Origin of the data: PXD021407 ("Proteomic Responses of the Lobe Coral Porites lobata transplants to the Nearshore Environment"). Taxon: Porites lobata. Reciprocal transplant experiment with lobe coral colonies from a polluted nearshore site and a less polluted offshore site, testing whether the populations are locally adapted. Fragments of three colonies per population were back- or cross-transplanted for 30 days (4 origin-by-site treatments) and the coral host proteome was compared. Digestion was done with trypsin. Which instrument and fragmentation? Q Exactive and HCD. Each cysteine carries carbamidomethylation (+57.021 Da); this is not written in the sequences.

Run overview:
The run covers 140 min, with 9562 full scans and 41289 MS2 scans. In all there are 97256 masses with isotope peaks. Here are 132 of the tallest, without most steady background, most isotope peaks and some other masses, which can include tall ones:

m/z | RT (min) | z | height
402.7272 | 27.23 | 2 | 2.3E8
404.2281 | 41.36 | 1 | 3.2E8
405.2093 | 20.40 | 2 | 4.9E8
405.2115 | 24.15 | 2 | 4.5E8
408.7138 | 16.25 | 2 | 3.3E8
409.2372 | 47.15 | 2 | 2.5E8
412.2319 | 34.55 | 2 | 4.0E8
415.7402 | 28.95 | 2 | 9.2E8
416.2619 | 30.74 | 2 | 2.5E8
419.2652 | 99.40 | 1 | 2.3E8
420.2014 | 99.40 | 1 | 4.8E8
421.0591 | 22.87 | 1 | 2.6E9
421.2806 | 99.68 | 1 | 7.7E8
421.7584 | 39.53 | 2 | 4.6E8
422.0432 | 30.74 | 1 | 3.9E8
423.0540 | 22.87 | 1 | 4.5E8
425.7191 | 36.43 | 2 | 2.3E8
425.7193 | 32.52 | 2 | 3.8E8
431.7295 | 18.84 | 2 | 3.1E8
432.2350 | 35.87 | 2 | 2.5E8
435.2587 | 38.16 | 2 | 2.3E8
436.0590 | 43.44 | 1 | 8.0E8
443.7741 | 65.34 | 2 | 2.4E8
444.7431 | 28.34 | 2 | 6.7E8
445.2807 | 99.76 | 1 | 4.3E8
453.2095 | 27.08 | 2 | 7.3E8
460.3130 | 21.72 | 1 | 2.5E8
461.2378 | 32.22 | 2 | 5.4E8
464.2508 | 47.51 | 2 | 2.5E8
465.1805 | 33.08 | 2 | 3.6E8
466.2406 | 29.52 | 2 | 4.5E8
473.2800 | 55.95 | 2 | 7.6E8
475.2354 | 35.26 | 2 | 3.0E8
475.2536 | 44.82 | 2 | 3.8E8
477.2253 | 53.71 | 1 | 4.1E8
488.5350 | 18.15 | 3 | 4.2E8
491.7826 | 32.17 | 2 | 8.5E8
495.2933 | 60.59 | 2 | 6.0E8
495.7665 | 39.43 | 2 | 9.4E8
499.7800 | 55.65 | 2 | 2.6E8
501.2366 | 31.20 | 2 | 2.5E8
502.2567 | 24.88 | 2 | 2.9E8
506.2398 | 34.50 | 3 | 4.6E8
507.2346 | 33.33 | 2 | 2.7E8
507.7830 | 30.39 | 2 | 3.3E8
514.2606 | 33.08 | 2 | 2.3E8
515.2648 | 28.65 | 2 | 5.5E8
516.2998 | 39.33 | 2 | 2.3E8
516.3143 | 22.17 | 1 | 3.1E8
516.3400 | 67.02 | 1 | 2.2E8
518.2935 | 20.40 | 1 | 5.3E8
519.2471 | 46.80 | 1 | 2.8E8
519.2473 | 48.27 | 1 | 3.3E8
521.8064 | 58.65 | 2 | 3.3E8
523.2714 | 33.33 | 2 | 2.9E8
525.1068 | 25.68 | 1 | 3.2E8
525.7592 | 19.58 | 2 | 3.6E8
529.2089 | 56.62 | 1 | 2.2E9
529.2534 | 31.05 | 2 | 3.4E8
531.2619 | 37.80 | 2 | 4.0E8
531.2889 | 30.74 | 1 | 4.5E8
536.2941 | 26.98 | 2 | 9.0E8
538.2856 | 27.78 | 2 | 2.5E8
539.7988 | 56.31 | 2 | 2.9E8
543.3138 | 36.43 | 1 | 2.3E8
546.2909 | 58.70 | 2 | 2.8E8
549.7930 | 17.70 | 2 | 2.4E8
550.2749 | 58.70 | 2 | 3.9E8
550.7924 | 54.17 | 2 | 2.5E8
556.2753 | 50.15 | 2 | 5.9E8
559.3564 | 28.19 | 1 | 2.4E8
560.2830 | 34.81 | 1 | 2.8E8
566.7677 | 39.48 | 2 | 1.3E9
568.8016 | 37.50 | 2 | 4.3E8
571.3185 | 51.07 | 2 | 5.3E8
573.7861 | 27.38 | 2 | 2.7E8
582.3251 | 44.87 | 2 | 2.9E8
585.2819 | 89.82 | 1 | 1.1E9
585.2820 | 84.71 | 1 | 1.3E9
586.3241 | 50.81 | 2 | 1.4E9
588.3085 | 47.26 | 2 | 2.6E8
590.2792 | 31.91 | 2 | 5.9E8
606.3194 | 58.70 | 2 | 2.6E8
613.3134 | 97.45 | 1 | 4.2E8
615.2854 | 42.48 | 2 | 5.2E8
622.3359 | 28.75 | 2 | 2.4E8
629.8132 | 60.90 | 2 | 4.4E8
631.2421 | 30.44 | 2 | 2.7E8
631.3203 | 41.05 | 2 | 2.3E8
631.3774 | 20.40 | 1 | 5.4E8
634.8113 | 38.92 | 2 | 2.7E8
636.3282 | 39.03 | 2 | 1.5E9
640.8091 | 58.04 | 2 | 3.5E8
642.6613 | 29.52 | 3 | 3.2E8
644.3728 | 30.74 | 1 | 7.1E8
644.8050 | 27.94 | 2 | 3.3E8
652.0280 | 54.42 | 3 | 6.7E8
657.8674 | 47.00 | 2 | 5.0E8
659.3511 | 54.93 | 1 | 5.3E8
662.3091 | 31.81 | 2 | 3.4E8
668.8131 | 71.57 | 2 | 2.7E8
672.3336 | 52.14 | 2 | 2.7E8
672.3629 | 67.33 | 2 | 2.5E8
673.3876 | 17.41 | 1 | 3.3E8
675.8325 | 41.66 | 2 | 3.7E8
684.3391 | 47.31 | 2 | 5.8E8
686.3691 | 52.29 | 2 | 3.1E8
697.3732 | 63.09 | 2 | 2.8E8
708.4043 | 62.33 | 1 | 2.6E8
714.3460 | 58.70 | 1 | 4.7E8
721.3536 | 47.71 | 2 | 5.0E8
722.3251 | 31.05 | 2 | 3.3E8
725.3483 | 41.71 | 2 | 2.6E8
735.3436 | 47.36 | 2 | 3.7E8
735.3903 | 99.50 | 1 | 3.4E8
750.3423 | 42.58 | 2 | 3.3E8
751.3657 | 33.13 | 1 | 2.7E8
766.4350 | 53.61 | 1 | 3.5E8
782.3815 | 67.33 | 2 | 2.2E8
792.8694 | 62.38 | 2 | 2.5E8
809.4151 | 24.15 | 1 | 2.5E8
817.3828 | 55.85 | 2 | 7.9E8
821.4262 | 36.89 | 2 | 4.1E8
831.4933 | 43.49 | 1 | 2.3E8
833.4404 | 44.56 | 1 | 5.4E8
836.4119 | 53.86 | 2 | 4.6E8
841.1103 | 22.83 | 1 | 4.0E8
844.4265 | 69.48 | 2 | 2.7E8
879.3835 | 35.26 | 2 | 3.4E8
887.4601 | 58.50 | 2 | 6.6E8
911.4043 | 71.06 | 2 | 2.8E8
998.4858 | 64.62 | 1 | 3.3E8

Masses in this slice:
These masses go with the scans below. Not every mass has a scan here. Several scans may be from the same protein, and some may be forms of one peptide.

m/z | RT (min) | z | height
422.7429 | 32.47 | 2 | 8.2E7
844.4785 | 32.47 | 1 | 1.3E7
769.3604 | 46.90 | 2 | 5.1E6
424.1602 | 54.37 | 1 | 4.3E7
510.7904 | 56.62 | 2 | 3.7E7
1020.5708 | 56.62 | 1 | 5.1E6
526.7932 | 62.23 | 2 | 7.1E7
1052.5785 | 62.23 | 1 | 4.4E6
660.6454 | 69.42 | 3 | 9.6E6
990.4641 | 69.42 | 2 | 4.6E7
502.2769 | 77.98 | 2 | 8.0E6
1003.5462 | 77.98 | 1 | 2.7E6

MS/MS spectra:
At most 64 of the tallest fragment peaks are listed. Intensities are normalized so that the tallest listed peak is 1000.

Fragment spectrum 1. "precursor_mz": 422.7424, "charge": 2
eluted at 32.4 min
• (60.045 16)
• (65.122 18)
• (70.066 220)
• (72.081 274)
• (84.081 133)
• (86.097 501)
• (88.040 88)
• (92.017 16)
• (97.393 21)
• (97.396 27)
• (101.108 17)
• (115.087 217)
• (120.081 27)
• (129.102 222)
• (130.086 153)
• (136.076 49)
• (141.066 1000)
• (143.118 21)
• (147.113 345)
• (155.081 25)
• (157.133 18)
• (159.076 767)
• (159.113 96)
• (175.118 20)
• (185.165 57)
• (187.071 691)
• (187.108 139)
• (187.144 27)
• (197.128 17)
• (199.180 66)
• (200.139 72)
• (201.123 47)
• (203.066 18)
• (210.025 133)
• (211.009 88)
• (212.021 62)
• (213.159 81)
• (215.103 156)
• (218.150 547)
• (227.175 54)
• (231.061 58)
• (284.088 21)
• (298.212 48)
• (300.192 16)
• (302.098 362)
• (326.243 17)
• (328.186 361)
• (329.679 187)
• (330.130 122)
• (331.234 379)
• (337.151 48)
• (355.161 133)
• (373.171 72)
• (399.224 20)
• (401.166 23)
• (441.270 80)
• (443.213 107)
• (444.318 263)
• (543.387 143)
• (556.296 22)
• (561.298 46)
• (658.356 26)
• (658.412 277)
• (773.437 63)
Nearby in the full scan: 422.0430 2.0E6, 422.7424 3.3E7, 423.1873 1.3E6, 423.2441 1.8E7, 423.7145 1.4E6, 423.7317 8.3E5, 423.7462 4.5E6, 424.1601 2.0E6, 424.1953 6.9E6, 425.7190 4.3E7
Putative peptide: ADDVIIAK
How sure: secure
From: protein disulfide-isomerase (PLOB_00040313, A0ABN8PCJ7)
Fragment matches: y1 147.113, y2 218.150, y3 331.234, y4 444.318, y5 543.387, y6 658.412, y7 773.437, b2 187.071, b3 302.098, b4 401.166, y1-18 129.102, y1-17 130.086, y2-18 200.139, y2-17 201.123, b3-18 284.088, a2 159.076, a4 373.171, internal VI-28 185.165, internal DV-28 187.108, internal II-28 199.180, internal DD-28 203.066, internal VI 213.159, internal DV 215.103, internal II 227.175, internal DD 231.061, internal IIA 298.212, internal VII 326.243, internal DVI 328.186, internal DDV 330.130, internal DVII 441.270, internal DDVI 443.213, Imm-V 72.081, Imm-K-17 84.081, Imm-L/I 86.097, Imm-D 88.040, Imm-K 101.108

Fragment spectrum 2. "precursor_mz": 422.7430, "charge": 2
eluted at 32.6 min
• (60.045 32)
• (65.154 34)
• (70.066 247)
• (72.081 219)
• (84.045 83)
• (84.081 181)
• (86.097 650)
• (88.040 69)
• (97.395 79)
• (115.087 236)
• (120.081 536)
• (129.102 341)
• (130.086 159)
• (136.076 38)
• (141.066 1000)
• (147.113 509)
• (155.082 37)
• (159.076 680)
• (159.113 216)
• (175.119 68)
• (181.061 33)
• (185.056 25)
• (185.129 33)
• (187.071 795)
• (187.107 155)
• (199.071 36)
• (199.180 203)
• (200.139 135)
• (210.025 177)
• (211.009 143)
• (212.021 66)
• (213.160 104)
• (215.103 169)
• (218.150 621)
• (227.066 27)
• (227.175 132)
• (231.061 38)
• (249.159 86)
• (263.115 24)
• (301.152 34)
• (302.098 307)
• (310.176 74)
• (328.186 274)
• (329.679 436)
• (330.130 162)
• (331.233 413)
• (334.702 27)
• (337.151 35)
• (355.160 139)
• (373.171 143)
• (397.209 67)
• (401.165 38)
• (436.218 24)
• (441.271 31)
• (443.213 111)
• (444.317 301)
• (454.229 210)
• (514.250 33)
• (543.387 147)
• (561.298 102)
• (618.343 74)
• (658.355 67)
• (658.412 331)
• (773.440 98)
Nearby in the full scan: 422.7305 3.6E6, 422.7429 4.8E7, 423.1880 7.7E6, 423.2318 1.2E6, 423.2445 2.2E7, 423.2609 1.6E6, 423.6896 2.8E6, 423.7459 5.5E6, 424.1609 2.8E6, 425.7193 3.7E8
Same precursor as scan 1 and at about the same time. Recurring here: scan 1's b4, y1, y2, y3, y4, y5, y6 and y7.
Putative peptide: ADDVIIAK
How sure: secure
From: protein disulfide-isomerase (PLOB_00040313, A0ABN8PCJ7)
Fragment matches: y1 147.113, y2 218.150, y3 331.233, y4 444.317, y5 543.387, y6 658.412, y7 773.440, b2 187.071, b3 302.098, b4 401.165, b5 514.250, y1-18 129.102, y1-17 130.086, y2-18 200.139, a2 159.076, a4 373.171, internal IA 185.129, internal DV-28 187.107, internal II-28 199.180, internal VI 213.160, internal DV 215.103, internal II 227.175, internal DD 231.061, internal DVI 328.186, internal DDV 330.130, internal DVII 441.271, internal DDVI 443.213, Imm-V 72.081, Imm-K-17 84.081, Imm-L/I 86.097, Imm-D 88.040

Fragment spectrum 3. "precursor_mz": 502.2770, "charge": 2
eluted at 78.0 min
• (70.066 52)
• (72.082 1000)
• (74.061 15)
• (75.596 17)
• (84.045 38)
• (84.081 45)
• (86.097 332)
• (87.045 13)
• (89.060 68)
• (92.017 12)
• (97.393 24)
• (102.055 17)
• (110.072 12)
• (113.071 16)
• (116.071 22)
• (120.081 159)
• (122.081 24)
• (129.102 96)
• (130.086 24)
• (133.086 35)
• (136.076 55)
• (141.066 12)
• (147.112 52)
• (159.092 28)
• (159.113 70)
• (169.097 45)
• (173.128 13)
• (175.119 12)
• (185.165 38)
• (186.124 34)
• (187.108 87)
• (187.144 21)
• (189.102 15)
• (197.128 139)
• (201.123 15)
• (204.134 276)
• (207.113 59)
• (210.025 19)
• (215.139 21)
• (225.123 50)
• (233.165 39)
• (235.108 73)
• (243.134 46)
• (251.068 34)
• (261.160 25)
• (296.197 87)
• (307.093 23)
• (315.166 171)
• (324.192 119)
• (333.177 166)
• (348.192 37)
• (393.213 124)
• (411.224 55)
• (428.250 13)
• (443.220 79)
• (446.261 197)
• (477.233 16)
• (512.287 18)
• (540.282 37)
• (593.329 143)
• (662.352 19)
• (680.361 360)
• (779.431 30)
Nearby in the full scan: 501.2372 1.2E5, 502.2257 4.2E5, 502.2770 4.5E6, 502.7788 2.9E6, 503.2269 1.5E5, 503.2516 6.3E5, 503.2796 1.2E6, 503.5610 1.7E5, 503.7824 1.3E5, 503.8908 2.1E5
Putative peptide: (pyro)-QLVSFIEGK
How sure: secure
From: protein disulfide-isomerase (PLOB_00040313, A0ABN8PCJ7)
Fragment matches: y1 147.112, y2 204.134, y3 333.177, y4 446.261, y5 593.329, y6 680.361, y7 779.431, b2 225.123, b3 324.192, b4 411.224, y1-18 129.102, y1-17 130.086, y2-18 186.124, y2-17 187.108, y3-18 315.166, y4-18 428.250, y6-18 662.352, b2-18 207.113, b4-18 393.213, b5-18 540.282, a1 84.045, a2 197.128, a3 296.197, internal IE-28 215.139, internal FI-28 233.165, internal SF 235.108, internal IE 243.134, internal FI 261.160, internal SFI 348.192, internal SFIE 477.233, Imm-V 72.082, Imm-K-17 84.081, Imm-L/I 86.097, Imm-E 102.055, Imm-F 120.081

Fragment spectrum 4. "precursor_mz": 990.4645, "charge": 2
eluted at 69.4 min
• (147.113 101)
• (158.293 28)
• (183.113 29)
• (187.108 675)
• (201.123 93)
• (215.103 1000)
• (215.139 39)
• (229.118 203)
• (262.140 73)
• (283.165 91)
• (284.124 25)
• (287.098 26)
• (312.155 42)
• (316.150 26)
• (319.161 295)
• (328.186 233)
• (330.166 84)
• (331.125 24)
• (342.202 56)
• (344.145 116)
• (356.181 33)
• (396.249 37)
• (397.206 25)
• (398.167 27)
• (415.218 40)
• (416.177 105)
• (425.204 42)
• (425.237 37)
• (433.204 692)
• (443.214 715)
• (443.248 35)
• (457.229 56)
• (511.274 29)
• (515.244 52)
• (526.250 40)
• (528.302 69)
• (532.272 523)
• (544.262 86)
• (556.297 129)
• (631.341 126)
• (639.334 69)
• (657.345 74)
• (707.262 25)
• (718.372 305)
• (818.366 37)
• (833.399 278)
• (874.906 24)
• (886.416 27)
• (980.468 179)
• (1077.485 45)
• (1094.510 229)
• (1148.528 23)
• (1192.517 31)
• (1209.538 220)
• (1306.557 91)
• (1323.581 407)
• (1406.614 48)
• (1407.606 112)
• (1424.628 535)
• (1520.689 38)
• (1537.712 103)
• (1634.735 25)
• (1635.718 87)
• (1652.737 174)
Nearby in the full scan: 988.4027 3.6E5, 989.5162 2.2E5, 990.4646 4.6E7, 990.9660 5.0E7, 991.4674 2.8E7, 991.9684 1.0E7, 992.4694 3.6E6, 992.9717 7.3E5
Putative peptide: DVIDLTNDNFDSVVNGDK
How sure: secure
From: protein disulfide-isomerase (PLOB_00040313, A0ABN8PCJ7)
Fragment matches: y1 147.113, y2 262.140, y3 319.161, y4 433.204, y5 532.272, y6 631.341, y7 718.372, y8 833.399, y9 980.468, y10 1094.510, y11 1209.538, y12 1323.581, y13 1424.628, y14 1537.712, y15 1652.737, b2 215.103, b3 328.186, b4 443.214, b5 556.297, b6 657.345, b8 886.416, y4-17 416.177, y5-17 515.244, y10-17 1077.485, y11-17 1192.517, y12-17 1306.557, y13-18 1406.614, y13-17 1407.606, y14-17 1520.689, y15-18 1634.735, y15-17 1635.718, y15-17^2 818.366, y16-17^2 874.906, b4-18 425.204, b6-18 639.334, a2 187.108, a4 415.218, a5 528.302, internal ID-28 201.123, internal LT 215.139, internal ID 229.118, internal NGD 287.098, internal DLT-18 312.155, internal DLT 330.166, internal TND 331.125, internal IDL 342.202, internal IDLT 443.248

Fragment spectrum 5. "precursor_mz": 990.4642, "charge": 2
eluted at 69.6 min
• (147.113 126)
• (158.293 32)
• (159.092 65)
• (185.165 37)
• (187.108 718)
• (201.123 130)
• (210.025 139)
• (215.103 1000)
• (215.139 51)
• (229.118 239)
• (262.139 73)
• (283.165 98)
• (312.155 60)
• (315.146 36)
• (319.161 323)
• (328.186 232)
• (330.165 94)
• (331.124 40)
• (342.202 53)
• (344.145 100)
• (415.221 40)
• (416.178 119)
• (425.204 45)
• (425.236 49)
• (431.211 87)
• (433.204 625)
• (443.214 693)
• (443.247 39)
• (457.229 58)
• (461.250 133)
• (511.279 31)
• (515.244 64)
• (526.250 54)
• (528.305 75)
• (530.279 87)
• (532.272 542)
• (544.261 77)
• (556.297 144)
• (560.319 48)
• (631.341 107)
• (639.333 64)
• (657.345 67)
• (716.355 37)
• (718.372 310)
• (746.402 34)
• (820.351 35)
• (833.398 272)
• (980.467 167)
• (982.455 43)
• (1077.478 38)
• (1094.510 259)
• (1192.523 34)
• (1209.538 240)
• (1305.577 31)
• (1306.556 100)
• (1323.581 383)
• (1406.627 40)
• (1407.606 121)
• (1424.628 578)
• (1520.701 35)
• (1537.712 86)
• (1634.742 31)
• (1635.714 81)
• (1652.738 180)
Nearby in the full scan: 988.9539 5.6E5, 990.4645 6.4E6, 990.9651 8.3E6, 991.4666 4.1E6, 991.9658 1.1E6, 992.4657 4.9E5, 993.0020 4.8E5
The same precursor as scan 4 and at about the same time. The peaks in common include scan 4's y8, y9, y10, y11, y12, y13, y14 and y15.
Putative peptide: DVIDLTNDNFDSVVNGDK
How sure: secure
From: protein disulfide-isomerase (PLOB_00040313, A0ABN8PCJ7)
Fragment matches: y1 147.113, y2 262.139, y3 319.161, y4 433.204, y5 532.272, y6 631.341, y7 718.372, y8 833.398, y9 980.467, y10 1094.510, y11 1209.538, y12 1323.581, y13 1424.628, y14 1537.712, y15 1652.738, b2 215.103, b3 328.186, b4 443.214, b5 556.297, b6 657.345, y4-17 416.178, y5-17 515.244, y10-17 1077.478, y12-18 1305.577, y12-17 1306.556, y13-18 1406.627, y13-17 1407.606, y15-18 1634.742, y15-17 1635.714, b4-18 425.204, b6-18 639.333, b9-18 982.455, a2 187.108, a4 415.221, a5 528.305, internal ID-28 201.123, internal LT 215.139, internal ID 229.118, internal DLT-18 312.155, internal DLT 330.165, internal TND 331.124, internal IDL 342.202, internal IDLT 443.247

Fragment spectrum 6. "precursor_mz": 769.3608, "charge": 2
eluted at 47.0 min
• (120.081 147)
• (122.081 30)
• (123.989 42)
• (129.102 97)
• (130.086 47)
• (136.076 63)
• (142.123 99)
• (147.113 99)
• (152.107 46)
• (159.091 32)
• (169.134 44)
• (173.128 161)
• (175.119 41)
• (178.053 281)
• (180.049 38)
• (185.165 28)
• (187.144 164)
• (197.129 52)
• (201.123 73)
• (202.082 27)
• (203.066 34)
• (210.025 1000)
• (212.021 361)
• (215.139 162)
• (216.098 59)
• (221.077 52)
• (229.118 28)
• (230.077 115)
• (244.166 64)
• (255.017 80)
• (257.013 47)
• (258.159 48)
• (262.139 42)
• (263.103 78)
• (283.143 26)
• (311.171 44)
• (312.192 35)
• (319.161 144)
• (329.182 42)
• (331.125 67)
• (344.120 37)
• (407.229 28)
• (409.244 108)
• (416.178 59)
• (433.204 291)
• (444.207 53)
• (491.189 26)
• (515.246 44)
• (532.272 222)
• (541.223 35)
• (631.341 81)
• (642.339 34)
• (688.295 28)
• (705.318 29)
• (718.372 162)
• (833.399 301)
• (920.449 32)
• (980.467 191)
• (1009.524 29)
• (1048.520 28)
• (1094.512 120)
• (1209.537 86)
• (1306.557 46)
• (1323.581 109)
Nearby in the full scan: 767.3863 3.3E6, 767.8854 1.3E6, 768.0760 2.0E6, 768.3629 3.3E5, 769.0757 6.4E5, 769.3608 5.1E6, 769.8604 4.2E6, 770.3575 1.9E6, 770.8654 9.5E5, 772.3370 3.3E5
Relative to scan 5, the neutral mass is about 442.21 Da lighter. Shared peaks include scan 5's y5, y6, y7, y8, y9, y10, y11 and y12. Shifted by that mass: scan 5's b6 to 215.139 (b2 here).
Putative peptide: LTNDNFDSVVNGDK
How sure: secure
From: protein disulfide-isomerase (PLOB_00040313, A0ABN8PCJ7)
Fragment matches: y1 147.113, y2 262.139, y3 319.161, y4 433.204, y5 532.272, y6 631.341, y7 718.372, y8 833.399, y9 980.467, y10 1094.512, y11 1209.537, y12 1323.581, b2 215.139, b3 329.182, b4 444.207, b6 705.318, y1-18 129.102, y1-17 130.086, y4-17 416.178, y5-17 515.246, y12-17 1306.557, b2-18 197.129, b3-18 311.171, b5-17 541.223, b6-17 688.295, a2 187.144, internal ND-28 202.082, internal DS 203.066, internal TN 216.098, internal ND 230.077, internal FD 263.103, internal TND 331.125, internal NDN 344.120, internal NDNF 491.189, Imm-F 120.081

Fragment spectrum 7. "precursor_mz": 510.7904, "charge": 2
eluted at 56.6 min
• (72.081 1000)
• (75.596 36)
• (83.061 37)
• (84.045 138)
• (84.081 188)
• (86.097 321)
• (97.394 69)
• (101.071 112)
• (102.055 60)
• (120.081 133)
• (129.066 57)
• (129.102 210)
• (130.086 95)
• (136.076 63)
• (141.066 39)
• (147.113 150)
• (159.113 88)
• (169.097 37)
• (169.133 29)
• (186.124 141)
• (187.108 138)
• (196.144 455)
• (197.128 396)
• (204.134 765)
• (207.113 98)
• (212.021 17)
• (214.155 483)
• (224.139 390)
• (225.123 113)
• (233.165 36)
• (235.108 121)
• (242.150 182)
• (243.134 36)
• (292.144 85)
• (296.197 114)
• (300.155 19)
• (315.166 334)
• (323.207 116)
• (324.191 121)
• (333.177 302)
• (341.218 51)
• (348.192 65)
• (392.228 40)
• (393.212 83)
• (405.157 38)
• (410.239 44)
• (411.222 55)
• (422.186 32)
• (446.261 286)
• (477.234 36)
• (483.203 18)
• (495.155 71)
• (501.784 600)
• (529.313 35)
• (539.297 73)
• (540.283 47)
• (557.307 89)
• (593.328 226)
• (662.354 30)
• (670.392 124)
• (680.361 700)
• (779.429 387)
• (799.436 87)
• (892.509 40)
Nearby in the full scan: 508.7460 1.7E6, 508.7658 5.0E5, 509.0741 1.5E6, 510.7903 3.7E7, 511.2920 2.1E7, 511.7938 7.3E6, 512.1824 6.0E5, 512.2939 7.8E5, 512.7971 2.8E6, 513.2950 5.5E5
Relative to scan 3, this peptide measures about 17.03 Da heavier. The peaks in common include that scan's y1, y2, y3, y4, y5, y6 and y7. Shifted by that mass: that scan's b2 to 242.150, b3 to 341.218.
Putative peptide: QLVSFIEGK
How sure: secure
From: protein disulfide-isomerase (PLOB_00040313, A0ABN8PCJ7)
Fragment matches: y1 147.113, y2 204.134, y3 333.177, y4 446.261, y5 593.328, y6 680.361, y7 779.429, y8 892.509, b2 242.150, b3 341.218, y1-18 129.102, y1-17 130.086, y2-18 186.124, y2-17 187.108, y3-18 315.166, y6-18 662.354, b2-18 224.139, b2-17 225.123, b3-18 323.207, b3-17 324.191, b4-18 410.239, b4-17 411.222, b5-18 557.307, b6-18 670.392, b7-18 799.436, a1 101.071, a2 214.155, parent-18^2 501.784, internal SF-28 207.113, internal SF 235.108, internal IE 243.134, internal IEG 300.155, internal SFI 348.192, internal SFIE 477.234, Imm-V 72.081, Imm-E-18 84.045, Imm-K-17 84.081, Imm-L/I 86.097, Imm-E 102.055, Imm-F 120.081

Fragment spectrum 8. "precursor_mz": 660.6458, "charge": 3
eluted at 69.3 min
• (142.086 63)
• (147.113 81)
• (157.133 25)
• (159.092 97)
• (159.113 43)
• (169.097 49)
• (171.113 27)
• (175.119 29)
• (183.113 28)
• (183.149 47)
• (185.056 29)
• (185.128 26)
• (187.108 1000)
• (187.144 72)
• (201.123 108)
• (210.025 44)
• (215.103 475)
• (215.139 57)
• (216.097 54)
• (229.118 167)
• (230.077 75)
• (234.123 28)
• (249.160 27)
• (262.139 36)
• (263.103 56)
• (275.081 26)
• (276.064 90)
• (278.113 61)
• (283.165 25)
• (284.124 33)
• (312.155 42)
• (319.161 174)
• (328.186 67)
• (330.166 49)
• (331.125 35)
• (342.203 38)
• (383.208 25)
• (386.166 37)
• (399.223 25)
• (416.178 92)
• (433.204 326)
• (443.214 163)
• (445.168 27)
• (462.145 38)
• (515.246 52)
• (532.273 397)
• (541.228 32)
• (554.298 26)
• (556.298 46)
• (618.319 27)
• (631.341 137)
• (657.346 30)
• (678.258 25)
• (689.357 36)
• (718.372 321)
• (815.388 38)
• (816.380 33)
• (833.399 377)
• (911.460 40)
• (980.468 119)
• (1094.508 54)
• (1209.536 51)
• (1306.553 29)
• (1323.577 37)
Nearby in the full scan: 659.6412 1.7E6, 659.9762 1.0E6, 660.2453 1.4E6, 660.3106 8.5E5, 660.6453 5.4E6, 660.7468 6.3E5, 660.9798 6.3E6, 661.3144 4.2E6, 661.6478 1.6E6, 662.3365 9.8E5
The same neutral mass as scan 4, at another charge and at about the same time. The peaks in common include that scan's y5, y6, y7, y8, y9, y10, y11 and y12.
Putative peptide: DVIDLTNDNFDSVVNGDK
How sure: secure
From: protein disulfide-isomerase (PLOB_00040313, A0ABN8PCJ7)
Fragment matches: y1 147.113, y2 262.139, y3 319.161, y4 433.204, y5 532.273, y6 631.341, y7 718.372, y8 833.399, y9 980.468, y10 1094.508, y11 1209.536, y12 1323.577, b2 215.103, b3 328.186, b4 443.214, b5 556.298, b6 657.346, y4-17 416.178, y5-17 515.246, y8-18 815.388, y8-17 816.380, y12-17 1306.553, a2 187.108, internal LT-28 187.144, internal ID-28 201.123, internal LT 215.139, internal TN 216.097, internal ID 229.118, internal ND 230.077, internal FD 263.103, internal DLT-18 312.155, internal DLT 330.166, internal TND 331.125, internal IDL 342.203, internal VNGD 386.166, internal TNDN 445.168

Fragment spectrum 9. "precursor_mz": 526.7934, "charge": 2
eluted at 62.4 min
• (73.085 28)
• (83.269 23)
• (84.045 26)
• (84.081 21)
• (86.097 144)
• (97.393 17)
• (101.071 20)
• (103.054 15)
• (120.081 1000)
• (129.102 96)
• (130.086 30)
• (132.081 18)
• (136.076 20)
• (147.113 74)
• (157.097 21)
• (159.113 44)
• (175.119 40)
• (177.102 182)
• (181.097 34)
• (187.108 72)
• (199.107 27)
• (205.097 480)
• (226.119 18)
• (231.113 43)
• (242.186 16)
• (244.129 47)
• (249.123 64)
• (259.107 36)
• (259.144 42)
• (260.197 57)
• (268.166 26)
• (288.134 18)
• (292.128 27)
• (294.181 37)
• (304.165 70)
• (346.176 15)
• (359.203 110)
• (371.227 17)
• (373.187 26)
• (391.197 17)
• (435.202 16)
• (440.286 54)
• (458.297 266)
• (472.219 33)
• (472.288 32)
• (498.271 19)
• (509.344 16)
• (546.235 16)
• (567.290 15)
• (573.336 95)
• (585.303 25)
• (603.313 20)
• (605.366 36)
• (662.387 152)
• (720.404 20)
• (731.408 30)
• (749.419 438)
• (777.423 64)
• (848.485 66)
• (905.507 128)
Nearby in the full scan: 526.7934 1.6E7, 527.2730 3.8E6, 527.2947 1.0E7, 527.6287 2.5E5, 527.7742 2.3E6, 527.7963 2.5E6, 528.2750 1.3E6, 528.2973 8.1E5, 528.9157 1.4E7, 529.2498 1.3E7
Putative peptide: FGVSGFPTIK
How sure: secure
From: protein disulfide-isomerase (PLOB_00040313, A0ABN8PCJ7)
Fragment matches: y1 147.113, y2 260.197, y4 458.297, y5 605.366, y6 662.387, y7 749.419, y8 848.485, y9 905.507, b2 205.097, b3 304.165, b4 391.197, y1-18 129.102, y1-17 130.086, y2-18 242.186, y4-18 440.286, y5-18^2 294.181, y7-18 731.408, b4-18 373.187, a2 177.102, internal GV 157.097, internal VS-28 159.113, internal PT-18 181.097, internal VS 187.108, internal PT 199.107, internal GVS-18 226.119, internal GVS 244.129, internal SGF 292.128, internal FPT 346.176, Imm-K-17 84.081, Imm-L/I 86.097, Imm-F 120.081

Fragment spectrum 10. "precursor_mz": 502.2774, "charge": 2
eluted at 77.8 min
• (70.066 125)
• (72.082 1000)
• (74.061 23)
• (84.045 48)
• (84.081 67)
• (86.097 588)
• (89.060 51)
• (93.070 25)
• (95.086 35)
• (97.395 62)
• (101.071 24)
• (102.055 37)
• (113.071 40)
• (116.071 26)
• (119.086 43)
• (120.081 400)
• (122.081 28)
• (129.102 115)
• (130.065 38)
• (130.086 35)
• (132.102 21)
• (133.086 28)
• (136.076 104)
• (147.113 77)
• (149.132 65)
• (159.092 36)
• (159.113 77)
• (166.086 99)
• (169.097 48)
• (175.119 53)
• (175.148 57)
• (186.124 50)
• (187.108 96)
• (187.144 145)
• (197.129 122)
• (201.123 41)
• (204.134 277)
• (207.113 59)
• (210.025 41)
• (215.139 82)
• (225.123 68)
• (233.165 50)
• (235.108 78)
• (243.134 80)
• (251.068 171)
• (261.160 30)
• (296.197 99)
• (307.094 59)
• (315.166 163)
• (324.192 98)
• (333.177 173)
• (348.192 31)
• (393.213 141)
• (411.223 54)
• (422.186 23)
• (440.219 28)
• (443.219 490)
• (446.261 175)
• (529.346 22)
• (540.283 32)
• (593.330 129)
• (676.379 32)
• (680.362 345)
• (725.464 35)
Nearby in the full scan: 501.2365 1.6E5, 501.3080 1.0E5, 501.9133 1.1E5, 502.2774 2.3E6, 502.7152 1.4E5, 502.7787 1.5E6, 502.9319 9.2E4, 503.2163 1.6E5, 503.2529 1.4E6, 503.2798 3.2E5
Same precursor as scan 3 and at about the same time. Shared peaks include scan 3's b3, b4, y1, y2, y3, y4, y5 and y6.
Putative peptide: (pyro)-QLVSFIEGK
How sure: secure
From: protein disulfide-isomerase (PLOB_00040313, A0ABN8PCJ7)
Fragment matches: y1 147.113, y2 204.134, y3 333.177, y4 446.261, y5 593.330, y6 680.362, b2 225.123, b3 324.192, b4 411.223, y1-18 129.102, y1-17 130.086, y2-18 186.124, y2-17 187.108, y3-18 315.166, b2-18 207.113, b4-18 393.213, b5-18 540.283, a1 84.045, a2 197.129, a3 296.197, internal IE-28 215.139, internal FI-28 233.165, internal SF 235.108, internal IE 243.134, internal FI 261.160, internal SFI 348.192, Imm-V 72.082, Imm-K-17 84.081, Imm-L/I 86.097, Imm-Q 101.071, Imm-E 102.055, Imm-F 120.081

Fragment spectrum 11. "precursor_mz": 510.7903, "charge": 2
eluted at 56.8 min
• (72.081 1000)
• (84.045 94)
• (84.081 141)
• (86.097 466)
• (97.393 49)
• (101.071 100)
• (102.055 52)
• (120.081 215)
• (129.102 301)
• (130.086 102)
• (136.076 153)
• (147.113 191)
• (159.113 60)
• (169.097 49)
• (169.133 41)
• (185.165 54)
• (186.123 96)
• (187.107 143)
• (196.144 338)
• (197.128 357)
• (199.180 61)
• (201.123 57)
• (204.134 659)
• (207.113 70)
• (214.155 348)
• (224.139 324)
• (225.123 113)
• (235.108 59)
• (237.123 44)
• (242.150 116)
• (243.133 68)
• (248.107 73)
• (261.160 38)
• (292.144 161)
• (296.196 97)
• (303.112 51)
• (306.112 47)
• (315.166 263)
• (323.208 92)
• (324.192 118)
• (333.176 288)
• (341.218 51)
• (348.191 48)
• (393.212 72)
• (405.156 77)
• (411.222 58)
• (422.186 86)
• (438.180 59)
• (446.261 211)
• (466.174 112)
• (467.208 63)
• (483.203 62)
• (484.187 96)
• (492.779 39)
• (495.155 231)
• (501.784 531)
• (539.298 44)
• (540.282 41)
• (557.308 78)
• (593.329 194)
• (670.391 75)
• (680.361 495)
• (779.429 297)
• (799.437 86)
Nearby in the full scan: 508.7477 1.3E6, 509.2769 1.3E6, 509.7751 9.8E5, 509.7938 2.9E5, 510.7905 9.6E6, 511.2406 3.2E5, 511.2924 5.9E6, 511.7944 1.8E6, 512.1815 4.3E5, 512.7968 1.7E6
The same precursor as scan 7 and at about the same time. Shared peaks include scan 7's b3, y1, y2, y3, y4, y5, y6 and y7.
Putative peptide: QLVSFIEGK
How sure: secure
From: protein disulfide-isomerase (PLOB_00040313, A0ABN8PCJ7)
Fragment matches: y1 147.113, y2 204.134, y3 333.176, y4 446.261, y5 593.329, y6 680.361, y7 779.429, b2 242.150, b3 341.218, y1-18 129.102, y1-17 130.086, y2-18 186.123, y2-17 187.107, y3-18 315.166, b2-18 224.139, b2-17 225.123, b3-18 323.208, b3-17 324.192, b4-17 411.222, b5-18 557.308, b6-18 670.391, b7-18 799.437, a1 101.071, a2 214.155, parent-18^2 501.784, internal SF-28 207.113, internal SF 235.108, internal IE 243.133, internal FI 261.160, internal SFI 348.191, Imm-V 72.081, Imm-E-18 84.045, Imm-K-17 84.081, Imm-L/I 86.097, Imm-E 102.055, Imm-F 120.081

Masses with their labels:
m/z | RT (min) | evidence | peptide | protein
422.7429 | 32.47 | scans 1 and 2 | ADDVIIAK | protein disulfide-isomerase (A0ABN8PCJ7)
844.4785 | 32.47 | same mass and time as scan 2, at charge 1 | ADDVIIAK | protein disulfide-isomerase (A0ABN8PCJ7)
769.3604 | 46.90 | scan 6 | LTNDNFDSVVNGDK | protein disulfide-isomerase (A0ABN8PCJ7)
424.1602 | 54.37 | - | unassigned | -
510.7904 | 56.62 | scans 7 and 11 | QLVSFIEGK | protein disulfide-isomerase (A0ABN8PCJ7)
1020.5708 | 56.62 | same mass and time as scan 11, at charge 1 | QLVSFIEGK | protein disulfide-isomerase (A0ABN8PCJ7)
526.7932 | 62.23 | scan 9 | FGVSGFPTIK | protein disulfide-isomerase (A0ABN8PCJ7)
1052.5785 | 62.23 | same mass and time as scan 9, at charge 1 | FGVSGFPTIK | protein disulfide-isomerase (A0ABN8PCJ7)
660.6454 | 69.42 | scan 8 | DVIDLTNDNFDSVVNGDK | protein disulfide-isomerase (A0ABN8PCJ7)
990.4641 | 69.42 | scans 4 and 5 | DVIDLTNDNFDSVVNGDK | protein disulfide-isomerase (A0ABN8PCJ7)
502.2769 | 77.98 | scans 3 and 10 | (pyro)-QLVSFIEGK | protein disulfide-isomerase (A0ABN8PCJ7)
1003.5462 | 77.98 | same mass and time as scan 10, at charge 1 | (pyro)-QLVSFIEGK | protein disulfide-isomerase (A0ABN8PCJ7)

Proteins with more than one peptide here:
- Scans 1, 2, 3, 4, 5, 6, 7, 8, 9, 10 and 11: 5 peptides of protein disulfide-isomerase (PLOB_00040313, A0ABN8PCJ7). These scans cover residues 20-37, 68-75, 88-97 and 117-125 of its 361 residues.